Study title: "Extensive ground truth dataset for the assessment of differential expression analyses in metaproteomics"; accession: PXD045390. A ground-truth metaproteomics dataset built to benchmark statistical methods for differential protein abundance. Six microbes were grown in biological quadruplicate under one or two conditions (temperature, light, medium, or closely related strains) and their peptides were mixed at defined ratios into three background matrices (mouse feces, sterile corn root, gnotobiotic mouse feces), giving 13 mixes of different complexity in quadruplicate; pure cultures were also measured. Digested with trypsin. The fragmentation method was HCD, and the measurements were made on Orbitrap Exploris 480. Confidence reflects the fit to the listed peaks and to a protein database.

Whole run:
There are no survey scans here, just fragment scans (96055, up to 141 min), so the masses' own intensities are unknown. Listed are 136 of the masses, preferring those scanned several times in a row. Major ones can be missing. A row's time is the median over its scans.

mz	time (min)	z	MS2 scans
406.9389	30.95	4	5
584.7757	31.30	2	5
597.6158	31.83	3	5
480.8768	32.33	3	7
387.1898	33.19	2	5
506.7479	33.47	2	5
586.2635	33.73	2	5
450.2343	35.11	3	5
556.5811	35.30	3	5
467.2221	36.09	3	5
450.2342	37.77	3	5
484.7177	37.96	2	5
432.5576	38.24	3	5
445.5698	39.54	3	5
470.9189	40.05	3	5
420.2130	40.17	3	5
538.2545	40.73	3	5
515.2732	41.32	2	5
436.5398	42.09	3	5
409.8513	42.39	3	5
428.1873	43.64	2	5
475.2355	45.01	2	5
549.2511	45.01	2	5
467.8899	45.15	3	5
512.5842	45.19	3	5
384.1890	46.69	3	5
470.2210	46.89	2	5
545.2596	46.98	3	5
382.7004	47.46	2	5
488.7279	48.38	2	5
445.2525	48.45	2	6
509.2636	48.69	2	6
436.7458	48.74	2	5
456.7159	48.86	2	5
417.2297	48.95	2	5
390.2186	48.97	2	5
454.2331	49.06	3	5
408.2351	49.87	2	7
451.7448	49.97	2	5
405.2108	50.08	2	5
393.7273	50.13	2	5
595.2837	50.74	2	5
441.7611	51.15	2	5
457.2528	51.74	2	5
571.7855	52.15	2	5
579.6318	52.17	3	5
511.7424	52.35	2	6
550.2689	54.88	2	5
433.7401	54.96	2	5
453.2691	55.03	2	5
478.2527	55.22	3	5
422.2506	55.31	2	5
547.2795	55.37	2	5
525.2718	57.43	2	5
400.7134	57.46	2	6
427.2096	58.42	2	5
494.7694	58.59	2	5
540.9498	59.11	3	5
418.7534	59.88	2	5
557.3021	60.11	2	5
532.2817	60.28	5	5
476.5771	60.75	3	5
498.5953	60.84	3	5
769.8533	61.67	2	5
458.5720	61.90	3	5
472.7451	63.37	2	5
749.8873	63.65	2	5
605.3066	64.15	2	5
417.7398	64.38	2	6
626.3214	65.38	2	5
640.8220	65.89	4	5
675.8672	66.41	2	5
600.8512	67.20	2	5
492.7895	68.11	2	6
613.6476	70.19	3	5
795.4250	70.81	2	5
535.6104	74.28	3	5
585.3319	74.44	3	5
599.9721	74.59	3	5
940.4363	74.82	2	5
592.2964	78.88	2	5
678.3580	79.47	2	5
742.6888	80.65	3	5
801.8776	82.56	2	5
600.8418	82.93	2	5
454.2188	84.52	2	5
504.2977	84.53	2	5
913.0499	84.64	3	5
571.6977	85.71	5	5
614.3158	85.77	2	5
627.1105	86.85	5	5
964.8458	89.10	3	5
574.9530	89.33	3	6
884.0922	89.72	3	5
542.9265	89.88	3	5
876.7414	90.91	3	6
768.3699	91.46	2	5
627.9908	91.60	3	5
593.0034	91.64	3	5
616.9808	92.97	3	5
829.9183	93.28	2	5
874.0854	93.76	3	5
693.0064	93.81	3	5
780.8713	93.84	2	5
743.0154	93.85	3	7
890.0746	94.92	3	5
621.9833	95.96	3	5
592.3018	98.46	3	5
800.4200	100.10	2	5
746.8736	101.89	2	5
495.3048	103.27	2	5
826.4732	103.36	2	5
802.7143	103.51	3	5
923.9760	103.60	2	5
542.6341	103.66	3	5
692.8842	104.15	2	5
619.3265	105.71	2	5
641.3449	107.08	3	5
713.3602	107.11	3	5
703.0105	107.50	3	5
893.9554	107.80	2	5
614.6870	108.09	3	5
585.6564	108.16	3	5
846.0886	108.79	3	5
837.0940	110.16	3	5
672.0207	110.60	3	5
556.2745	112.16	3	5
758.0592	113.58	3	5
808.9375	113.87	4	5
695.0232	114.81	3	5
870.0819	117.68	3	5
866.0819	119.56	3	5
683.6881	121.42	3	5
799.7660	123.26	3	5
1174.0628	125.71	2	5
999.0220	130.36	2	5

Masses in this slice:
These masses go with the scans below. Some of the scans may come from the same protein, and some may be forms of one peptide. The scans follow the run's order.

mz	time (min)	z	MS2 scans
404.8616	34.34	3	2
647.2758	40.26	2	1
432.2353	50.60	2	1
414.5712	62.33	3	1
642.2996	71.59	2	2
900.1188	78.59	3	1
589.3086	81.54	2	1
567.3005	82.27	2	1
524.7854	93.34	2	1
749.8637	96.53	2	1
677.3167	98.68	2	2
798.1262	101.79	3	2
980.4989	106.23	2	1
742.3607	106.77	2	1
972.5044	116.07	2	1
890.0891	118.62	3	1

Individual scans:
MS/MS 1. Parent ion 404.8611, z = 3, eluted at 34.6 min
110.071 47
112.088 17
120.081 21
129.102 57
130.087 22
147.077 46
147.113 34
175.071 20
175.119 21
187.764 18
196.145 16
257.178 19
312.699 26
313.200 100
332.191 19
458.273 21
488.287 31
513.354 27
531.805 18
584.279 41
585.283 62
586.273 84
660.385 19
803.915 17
Fragment annotation: none
Putative peptide: none found

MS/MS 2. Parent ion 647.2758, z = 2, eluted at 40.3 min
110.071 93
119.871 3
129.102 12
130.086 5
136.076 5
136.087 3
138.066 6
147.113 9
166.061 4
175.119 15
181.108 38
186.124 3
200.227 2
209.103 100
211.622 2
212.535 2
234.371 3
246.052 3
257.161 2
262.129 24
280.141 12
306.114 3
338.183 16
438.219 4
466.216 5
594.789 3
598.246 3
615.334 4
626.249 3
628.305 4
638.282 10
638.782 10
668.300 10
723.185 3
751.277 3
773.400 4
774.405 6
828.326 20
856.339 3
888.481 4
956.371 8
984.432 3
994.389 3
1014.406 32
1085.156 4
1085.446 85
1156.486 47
Fragment annotation:
mz,ion
110.071,Imm-H
136.076,Imm-Y
175.119,y1
181.108,a2
209.103,b2
262.129,b3-H2O
280.141,b3
338.183,y2
466.216,b4
626.249,b5
668.300,y5
828.326,y6
956.371,b8
1014.406,y7
1085.446,y8
1156.486,y9
Putative peptide: HAAWC(+57.02)SNEYR
Posterior probability: 99%

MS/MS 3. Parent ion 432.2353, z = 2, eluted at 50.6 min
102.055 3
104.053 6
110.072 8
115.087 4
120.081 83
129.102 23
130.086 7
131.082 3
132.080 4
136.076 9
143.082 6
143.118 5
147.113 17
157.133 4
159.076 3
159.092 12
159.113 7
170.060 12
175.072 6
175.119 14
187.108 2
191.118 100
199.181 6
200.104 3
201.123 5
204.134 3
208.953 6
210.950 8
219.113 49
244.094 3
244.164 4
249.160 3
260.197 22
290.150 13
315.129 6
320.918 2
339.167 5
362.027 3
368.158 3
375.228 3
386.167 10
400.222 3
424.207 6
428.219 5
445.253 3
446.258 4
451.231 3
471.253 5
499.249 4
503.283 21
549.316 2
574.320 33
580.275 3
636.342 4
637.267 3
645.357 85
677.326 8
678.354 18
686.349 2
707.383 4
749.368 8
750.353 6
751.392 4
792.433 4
Fragment annotation:
mz,ion
115.087,int AA-CO
120.081,Imm-F
129.102,y1-H2O
130.086,y1-NH3
143.082,int AA
147.113,y1
191.118,a2
200.104,int AAG
219.113,b2
244.094,int GAD
260.197,y2
290.150,b3
315.129,int AGAD
375.228,y3
446.258,y4
503.283,y5
574.320,y6
645.357,y7
792.433,y8
Putative peptide: AFAAGADIK
Posterior probability: 98%

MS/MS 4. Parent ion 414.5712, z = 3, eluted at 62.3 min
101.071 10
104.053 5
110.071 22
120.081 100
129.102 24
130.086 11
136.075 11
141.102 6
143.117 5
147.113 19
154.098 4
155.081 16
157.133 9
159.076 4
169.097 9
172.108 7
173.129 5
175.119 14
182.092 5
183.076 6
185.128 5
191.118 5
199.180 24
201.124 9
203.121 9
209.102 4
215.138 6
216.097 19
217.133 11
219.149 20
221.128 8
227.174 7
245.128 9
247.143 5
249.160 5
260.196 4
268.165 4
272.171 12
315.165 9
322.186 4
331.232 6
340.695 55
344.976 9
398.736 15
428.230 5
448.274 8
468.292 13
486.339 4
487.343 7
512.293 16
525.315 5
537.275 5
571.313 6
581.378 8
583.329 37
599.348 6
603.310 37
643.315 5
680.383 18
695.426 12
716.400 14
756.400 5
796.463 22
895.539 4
Fragment annotation:
mz,ion
101.071,a1
110.071,Imm-H
120.081,Imm-F
129.102,y1-H2O
130.086,y1-NH3
147.113,y1
172.108,a2
182.092,b2-H2O
183.076,b2-NH3
260.196,y2
315.165,int VTN
322.186,int LHA
331.232,y3
398.736,y7^2+
428.230,b4-H2O
448.274,y8^2+
468.292,y4
581.378,y5
643.315,b6-H2O
695.426,y6
756.400,b7-H2O
796.463,y7
895.539,y8
Putative peptide: QAFVTNLHALK
Posterior probability: 99%

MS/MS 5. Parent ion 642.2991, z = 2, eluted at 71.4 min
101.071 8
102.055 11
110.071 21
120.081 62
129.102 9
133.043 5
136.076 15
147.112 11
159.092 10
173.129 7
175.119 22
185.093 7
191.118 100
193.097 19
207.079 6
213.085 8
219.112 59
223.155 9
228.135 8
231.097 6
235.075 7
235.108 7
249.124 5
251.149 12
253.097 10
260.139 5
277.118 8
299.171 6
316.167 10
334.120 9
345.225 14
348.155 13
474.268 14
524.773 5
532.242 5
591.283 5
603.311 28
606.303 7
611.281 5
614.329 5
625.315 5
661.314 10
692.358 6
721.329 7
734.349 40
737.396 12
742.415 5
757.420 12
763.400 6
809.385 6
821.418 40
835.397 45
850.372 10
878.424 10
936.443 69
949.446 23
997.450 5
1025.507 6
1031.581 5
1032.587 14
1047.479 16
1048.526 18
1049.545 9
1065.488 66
Fragment annotation:
mz,ion
102.055,Imm-E
120.081,Imm-F
175.119,y1
191.118,a2
213.085,int ET-H2O
219.112,b2
231.097,int ET
249.124,int FE-CO
277.118,int FE
345.225,y3
348.155,b3
474.268,y4
532.242,b5-H2O
603.311,y5
734.349,y6
835.397,y7
936.443,y8
1047.479,y9-H2O
1065.488,y9
Putative peptide: AFETTMEEGLR
Posterior probability: 99%

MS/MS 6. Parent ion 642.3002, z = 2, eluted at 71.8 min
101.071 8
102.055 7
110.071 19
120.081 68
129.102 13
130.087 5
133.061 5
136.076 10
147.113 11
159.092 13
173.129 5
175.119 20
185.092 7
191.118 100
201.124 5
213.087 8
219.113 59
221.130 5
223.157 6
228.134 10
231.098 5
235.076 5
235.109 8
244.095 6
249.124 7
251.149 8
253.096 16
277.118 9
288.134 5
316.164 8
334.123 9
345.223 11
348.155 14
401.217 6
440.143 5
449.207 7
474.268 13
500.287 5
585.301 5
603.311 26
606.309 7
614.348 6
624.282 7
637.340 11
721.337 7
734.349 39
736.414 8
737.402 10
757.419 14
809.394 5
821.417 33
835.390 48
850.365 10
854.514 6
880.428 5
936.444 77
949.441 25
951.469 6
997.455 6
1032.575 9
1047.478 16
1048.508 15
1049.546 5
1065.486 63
The same precursor as scan 5 and at about the same time. Shared peaks include that scan's y1, y3, y4, y5, y6, y7, y8 and y9.
Fragment annotation:
mz,ion
102.055,Imm-E
120.081,Imm-F
175.119,y1
191.118,a2
213.087,int ET-H2O
219.113,b2
231.098,int ET
249.124,int FE-CO
277.118,int FE
345.223,y3
348.155,b3
449.207,b4
474.268,y4
585.301,y5-H2O
603.311,y5
734.349,y6
835.390,y7
936.444,y8
1047.478,y9-H2O
1065.486,y9
Putative peptide: AFETTMEEGLR
Posterior probability: 99%

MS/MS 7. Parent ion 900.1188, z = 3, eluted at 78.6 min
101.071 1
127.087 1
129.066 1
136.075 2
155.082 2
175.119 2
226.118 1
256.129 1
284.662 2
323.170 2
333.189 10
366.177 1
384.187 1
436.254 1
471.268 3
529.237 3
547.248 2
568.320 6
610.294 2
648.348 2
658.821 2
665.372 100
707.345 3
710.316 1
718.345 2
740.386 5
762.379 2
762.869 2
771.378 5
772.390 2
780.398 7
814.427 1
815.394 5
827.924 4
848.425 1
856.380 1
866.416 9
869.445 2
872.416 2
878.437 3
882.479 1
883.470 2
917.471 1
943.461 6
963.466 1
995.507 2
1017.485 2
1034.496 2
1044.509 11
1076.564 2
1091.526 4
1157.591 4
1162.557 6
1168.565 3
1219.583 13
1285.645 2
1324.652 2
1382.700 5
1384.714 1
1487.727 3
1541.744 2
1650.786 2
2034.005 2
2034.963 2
Fragment annotation:
mz,ion
101.071,a2
127.087,int GP-CO
129.066,b2
136.075,Imm-Y
155.082,int GP
175.119,y1
226.118,int PQ
256.129,int GPT
284.662,y5^2+
323.170,int PPQ
333.189,y6^2+
366.177,b5-H2O
384.187,b5
436.254,int PPQL
471.268,y4
529.237,b6-H2O
547.248,b6
568.320,y5
610.294,b13^2+
648.348,y6-NH3
658.821,b14^2+
665.372,y6
707.345,b15^2+
710.316,b7
740.386,y13^2+
762.379,y7-H2O
762.869,b16-NH3^2+
771.378,b16^2+
780.398,y7
827.924,b17^2+
866.416,b8
869.445,b18-H2O^2+
878.437,b18^2+
943.461,y8
963.466,b9
1017.485,b20^2+
1044.509,y9
1076.564,y20^2+
1091.526,b11
1157.591,y10
1162.557,b12
1219.583,b13
1285.645,y11
1382.700,y12
1541.744,b16
Putative peptide: GAGPTYYRPGAAGPPQLTYDPPPAQR
Posterior probability: 99%

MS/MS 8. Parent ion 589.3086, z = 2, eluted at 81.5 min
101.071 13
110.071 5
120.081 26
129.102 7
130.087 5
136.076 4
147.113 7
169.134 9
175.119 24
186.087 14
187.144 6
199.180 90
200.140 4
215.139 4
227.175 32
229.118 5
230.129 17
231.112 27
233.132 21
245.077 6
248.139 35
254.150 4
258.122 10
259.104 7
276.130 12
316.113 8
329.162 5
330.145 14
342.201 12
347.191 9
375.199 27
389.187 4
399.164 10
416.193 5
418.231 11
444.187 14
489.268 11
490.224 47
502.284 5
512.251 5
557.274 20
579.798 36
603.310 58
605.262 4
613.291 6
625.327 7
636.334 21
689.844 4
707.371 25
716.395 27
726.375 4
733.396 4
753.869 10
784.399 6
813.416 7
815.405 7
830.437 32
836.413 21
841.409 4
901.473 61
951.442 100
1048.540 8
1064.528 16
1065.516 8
Fragment annotation:
mz,ion
120.081,Imm-F
129.102,y1-H2O
130.087,y1-NH3
147.113,y1
199.180,a2
227.175,b2
316.113,int DEA
342.201,b3
347.191,y3
418.231,y4
489.268,y5
636.334,y6
707.371,y7
813.416,b8-H2O
836.413,y8
951.442,y9
1064.528,y10
Putative peptide: LLDEAFAAAEK
Posterior probability: 99%
Probable second peptide in the scan: QFANLLDAER (2+, m/z 588.80): y1 175.119, y3 375.199, y4 490.224, y5 603.310, y6 716.395, y7 830.437, y8 901.473, y9 1048.540

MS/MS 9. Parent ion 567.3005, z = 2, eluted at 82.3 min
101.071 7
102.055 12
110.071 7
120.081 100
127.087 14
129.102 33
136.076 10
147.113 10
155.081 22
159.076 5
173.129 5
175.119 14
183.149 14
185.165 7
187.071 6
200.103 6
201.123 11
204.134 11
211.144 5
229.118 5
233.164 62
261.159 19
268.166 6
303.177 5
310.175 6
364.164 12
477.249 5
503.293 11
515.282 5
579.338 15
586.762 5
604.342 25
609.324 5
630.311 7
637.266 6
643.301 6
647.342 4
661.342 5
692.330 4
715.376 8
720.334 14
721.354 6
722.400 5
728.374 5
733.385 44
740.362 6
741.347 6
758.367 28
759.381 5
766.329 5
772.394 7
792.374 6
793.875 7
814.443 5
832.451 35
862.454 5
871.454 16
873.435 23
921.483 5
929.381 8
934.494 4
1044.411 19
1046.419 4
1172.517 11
Fragment annotation:
mz,ion
102.055,Imm-E
120.081,Imm-F
129.102,y1-H2O
136.076,Imm-Y
147.113,y1
233.164,a2
261.159,b2
310.175,y2
609.324,y5
772.394,y6
873.435,y7
Putative peptide: FLTYEGIYK
Posterior probability: 99%
Probable second peptide in the scan: IFGPIKDYEC(+57.02)LC(+57.02)GK (3+, m/z 567.27): y2 204.134, y3 364.164, y4 477.249, y7 929.381, y8 1044.411

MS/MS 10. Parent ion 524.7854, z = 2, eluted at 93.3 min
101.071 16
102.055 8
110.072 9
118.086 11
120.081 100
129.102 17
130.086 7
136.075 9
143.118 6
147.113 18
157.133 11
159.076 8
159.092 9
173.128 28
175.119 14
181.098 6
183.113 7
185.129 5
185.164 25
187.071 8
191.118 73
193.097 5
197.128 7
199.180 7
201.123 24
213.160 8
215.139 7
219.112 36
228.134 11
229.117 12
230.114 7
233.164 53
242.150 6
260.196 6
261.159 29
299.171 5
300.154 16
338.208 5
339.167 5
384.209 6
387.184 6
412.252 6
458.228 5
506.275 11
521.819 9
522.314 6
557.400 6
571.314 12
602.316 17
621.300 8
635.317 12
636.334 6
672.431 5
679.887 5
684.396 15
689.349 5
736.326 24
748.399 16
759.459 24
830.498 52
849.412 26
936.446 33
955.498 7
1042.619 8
Fragment annotation:
mz,ion
102.055,Imm-E
120.081,Imm-F
129.102,y1-H2O
130.086,y1-NH3
147.113,y1
197.128,b2-H2O
215.139,b2
636.334,y5
689.349,b6
Putative peptide: TITPEFVNK
Posterior probability: 85%
Probable second peptide in the scan: ISIDDMLSR (2+, m/z 525.27): y1 175.119, b2 201.123, y4 506.275, y5 621.300, y6 736.326, y7 849.412, y8 936.446

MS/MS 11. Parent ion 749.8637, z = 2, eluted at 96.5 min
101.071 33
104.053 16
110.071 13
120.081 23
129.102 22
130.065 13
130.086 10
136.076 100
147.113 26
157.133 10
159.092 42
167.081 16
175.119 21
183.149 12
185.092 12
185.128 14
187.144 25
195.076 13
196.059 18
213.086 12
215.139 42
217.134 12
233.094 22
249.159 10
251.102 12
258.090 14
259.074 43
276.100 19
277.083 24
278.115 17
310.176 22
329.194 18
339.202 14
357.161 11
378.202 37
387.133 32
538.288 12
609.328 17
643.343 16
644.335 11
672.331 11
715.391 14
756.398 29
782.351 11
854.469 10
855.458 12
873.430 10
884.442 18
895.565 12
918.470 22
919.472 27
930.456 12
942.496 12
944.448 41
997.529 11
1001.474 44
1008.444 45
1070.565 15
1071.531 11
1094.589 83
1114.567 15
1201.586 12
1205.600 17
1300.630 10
Fragment annotation:
mz,ion
101.071,Imm-Q
104.053,Imm-M
120.081,Imm-F
129.102,y1-H2O
130.086,y1-NH3
136.076,Imm-Y
147.113,y1
213.086,b2-CH4SO
259.074,b2-H2O
277.083,b2
310.176,y2
339.202,int QPL
387.133,b3-H2O
538.288,y4
609.328,y5
672.331,int PLQFAD
756.398,y6
884.442,y7
997.529,y8
1094.589,y9
1205.600,y10-NH3
Putative peptide: EM(+15.99)QPLQFADIYK
Posterior probability: 99%

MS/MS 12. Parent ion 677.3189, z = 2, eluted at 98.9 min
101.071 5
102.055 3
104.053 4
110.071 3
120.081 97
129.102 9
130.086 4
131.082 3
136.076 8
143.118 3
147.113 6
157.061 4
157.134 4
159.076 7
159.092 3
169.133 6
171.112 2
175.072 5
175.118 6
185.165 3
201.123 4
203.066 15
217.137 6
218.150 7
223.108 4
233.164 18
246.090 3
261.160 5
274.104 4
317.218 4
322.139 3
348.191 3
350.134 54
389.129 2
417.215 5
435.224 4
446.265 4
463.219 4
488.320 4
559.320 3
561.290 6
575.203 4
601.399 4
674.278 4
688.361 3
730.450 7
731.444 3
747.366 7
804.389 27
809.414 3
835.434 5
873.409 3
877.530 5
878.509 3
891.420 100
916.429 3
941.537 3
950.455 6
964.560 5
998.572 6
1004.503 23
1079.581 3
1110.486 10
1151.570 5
Fragment annotation:
mz,ion
102.055,Imm-E
120.081,Imm-F
129.102,y1-H2O
130.086,y1-NH3
143.118,int VA-CO
147.113,y1
159.092,Imm-W
171.112,int VA
175.072,a2
201.123,y2-NH3
203.066,b2
218.150,y2
233.164,int FI-CO
261.160,int FI
317.218,y3
322.139,a3
348.191,int FIS
350.134,b3
435.224,a4
446.265,y4
463.219,b4
561.290,y5
747.366,y6
804.389,y7
873.409,y8-H2O
891.420,y8
1004.503,y9
1151.570,y10
Putative peptide: SDFISGWDEVAK
Posterior probability: 99%

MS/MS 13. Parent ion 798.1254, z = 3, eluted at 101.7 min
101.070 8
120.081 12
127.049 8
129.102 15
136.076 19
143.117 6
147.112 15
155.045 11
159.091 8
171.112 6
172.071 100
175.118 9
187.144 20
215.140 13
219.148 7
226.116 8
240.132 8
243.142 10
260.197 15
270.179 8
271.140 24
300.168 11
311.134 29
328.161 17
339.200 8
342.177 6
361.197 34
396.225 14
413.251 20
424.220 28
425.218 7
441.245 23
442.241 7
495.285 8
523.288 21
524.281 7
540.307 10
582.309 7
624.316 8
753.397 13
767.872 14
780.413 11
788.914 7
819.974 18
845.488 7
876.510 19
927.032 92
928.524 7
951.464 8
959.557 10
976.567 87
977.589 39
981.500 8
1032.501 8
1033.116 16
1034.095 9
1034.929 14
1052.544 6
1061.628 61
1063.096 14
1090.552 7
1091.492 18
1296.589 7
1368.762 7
Fragment annotation:
mz,ion
101.070,Imm-Q
129.102,y1-H2O
143.117,int GL-CO
147.112,y1
155.045,b2-NH3
171.112,int GL
172.071,b2
187.144,int TL-CO
215.140,int TL
243.142,a3
260.197,y2
270.179,int VGL
271.140,b3
300.168,a4
311.134,b4-NH3
328.161,b4
413.251,a5
424.220,b5-NH3
441.245,b5
523.288,b6-NH3
524.281,int PQALN
819.974,y15^2+
876.510,y16^2+
927.032,y17^2+
959.557,y9
976.567,y18^2+
1033.116,y19^2+
1061.628,y20^2+
Putative peptide: GNVGLVTLNRPQALNALNSTVLK
Posterior probability: 98%

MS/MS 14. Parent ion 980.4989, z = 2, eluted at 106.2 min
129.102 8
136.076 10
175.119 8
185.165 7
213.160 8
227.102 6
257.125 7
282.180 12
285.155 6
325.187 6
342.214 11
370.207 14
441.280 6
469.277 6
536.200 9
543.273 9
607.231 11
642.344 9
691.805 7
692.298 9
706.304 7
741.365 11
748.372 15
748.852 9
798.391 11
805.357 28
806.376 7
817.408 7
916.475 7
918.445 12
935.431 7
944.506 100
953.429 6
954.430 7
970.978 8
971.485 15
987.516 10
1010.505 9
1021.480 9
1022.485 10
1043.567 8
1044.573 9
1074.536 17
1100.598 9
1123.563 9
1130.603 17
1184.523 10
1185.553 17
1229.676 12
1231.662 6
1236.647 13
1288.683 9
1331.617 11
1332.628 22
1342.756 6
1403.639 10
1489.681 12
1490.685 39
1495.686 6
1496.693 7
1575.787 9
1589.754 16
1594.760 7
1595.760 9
Fragment annotation:
mz,ion
175.119,y1
741.365,y8-CH4SO
805.357,y8
918.445,y9
1074.536,y11
Putative peptide: FGQPEITLGVIPGM(+15.99)GGSQR
Posterior probability: 90%

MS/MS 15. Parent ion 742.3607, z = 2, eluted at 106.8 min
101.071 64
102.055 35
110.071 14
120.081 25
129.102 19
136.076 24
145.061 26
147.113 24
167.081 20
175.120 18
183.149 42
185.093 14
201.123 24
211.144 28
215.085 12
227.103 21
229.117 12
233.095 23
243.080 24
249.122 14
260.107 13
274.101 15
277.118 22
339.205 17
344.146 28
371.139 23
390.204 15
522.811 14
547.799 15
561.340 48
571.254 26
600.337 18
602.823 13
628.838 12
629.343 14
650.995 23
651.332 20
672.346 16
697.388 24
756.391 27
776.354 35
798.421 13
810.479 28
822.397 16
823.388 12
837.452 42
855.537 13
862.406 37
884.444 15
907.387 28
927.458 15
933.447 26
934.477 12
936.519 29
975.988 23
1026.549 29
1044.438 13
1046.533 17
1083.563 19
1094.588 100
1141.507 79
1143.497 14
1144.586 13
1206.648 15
Fragment annotation:
mz,ion
101.071,Imm-Q
102.055,a1
120.081,Imm-F
129.102,y1-H2O
136.076,Imm-Y
147.113,y1
233.095,a2
243.080,b2-H2O
371.139,b3-H2O
756.391,y6
1044.438,b9-NH3
Putative peptide: EMQPLEFADIYK
Posterior probability: 60%
Probable second peptide in the scan: GTDGAM(+15.99)VFEPGFLK (2+, m/z 742.86): b3 274.101, y5 561.340, y7 837.452, y8 936.519

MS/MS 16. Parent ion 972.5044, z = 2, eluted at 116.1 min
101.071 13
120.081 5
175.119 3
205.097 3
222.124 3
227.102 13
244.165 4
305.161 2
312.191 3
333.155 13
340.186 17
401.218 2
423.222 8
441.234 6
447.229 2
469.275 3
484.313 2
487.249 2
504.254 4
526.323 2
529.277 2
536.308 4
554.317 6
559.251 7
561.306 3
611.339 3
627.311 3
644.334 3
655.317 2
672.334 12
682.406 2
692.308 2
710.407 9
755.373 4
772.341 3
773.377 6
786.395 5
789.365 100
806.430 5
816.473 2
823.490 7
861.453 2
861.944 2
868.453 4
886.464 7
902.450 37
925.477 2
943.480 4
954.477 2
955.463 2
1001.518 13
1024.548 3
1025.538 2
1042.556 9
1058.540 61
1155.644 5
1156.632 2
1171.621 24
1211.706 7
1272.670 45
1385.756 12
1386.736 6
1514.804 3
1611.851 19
Against scan 14, this peptide measures about 15.99 Da lighter. Recurring here: that scan's y1. Shifted by that mass: scan 14's y8 to 789.365, y9 to 902.450, y11 to 1058.540.
Fragment annotation:
mz,ion
101.071,Imm-Q
120.081,Imm-F
175.119,y1
205.097,b2
227.102,int PE
305.161,a3
333.155,b3
340.186,int PEI
441.234,int PEIT
447.229,y4
504.254,y5
554.317,int PEITL
559.251,b5
611.339,int PEITLG
672.334,b6
692.308,y7
755.373,b7-H2O
772.341,y8-NH3
773.377,b7
789.365,y8
806.430,y16^2+
861.453,y17-H2O^2+
861.944,y17-NH3^2+
868.453,b8-H2O
886.464,b8
902.450,y9
925.477,b9-H2O
943.480,b9
1001.518,y10
1024.548,b10-H2O
1025.538,b10-NH3
1042.556,b10
1058.540,y11
1155.644,b11
1171.621,y12
1272.670,y13
1385.756,y14
1514.804,y15
1611.851,y16
Putative peptide: FGQPEITLGVIPGMGGSQR
Posterior probability: 99%

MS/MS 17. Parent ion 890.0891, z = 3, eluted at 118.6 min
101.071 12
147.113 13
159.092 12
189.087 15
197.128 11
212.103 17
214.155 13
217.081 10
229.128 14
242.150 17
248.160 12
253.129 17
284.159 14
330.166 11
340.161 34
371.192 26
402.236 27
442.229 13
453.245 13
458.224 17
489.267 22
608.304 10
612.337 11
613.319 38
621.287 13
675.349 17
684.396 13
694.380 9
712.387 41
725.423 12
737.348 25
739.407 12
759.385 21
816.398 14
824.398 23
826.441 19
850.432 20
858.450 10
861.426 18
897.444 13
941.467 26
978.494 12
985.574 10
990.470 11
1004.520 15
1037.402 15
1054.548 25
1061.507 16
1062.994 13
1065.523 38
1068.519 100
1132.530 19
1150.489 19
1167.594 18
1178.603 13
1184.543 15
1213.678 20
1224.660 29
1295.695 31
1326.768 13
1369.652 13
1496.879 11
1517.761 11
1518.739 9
Fragment annotation: none
Putative peptide: no peptide assigned
Part of the spectrum fits: TDLQYADDDIPNQLSQIENM(+15.99)VTK (3+, m/z 889.75): y1 147.113, b2 217.081, y2 248.160, b3 330.166, b4 458.224, y5 608.304, b5 621.287, y6 737.348, y7 850.432, y8 978.494, b9 1037.402, y9 1065.523, b10 1150.489, y10 1178.603, y13 1517.761

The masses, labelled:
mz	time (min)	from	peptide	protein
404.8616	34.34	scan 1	unlabelled	-
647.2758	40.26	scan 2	HAAWC(+57.02)SNEYR	Lectin-like protein BA14k (Q1MMR3)
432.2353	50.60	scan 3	AFAAGADIK	enoyl-CoA hydratase (Q1MMD8)
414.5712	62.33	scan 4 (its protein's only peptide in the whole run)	QAFVTNLHALK	Short-chain dehydrogenase/reductase (Q1MMF2) (rests on one peptide)
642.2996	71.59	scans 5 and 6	AFETTMEEGLR	enoyl-CoA hydratase (Q1MMD8)
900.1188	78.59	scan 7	GAGPTYYRPGAAGPPQLTYDPPPAQR	Lectin-like protein BA14k (Q1MMR3)
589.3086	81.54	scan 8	LLDEAFAAAEK	enoyl-CoA hydratase (Q1MMD8)
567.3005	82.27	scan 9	FLTYEGIYK	Lectin-like protein BA14k (Q1MMR3)
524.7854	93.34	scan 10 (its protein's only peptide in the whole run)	TITPEFVNK	CopG family transcriptional regulator (A0A8I2KG92) (rests on one peptide)
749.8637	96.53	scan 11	EM(+15.99)QPLQFADIYK	enoyl-CoA hydratase (Q1MMD8)
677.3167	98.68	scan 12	SDFISGWDEVAK	enoyl-CoA hydratase (Q1MMD8)
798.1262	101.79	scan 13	GNVGLVTLNRPQALNALNSTVLK	enoyl-CoA hydratase (Q1MMD8)
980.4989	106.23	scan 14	FGQPEITLGVIPGM(+15.99)GGSQR	enoyl-CoA hydratase (Q1MMD8)
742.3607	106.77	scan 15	EMQPLEFADIYK (uncertain)	enoyl-CoA hydratase (Q1MMD8) (or a close relative), if the peptide is right
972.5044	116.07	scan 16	FGQPEITLGVIPGMGGSQR	enoyl-CoA hydratase (Q1MMD8)
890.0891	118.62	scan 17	unlabelled	-

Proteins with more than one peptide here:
- Scans 2, 7 and 9: 3 peptides of Lectin-like protein BA14k (RL0249, Q1MMR3, Rhizobium johnstonii). These scans cover residues 70-95, 106-115 and 124-132 of its 139 residues.
- Scans 3, 5, 6, 8, 11, 12, 13, 14 and 16: 7 peptides of enoyl-CoA hydratase (RL0373, Q1MMD8, Rhizobium johnstonii). These scans cover residues 12-34, 60-92, 127-145, 185-195 and 214-224 of its 257 residues. Scan 15 may belong here too.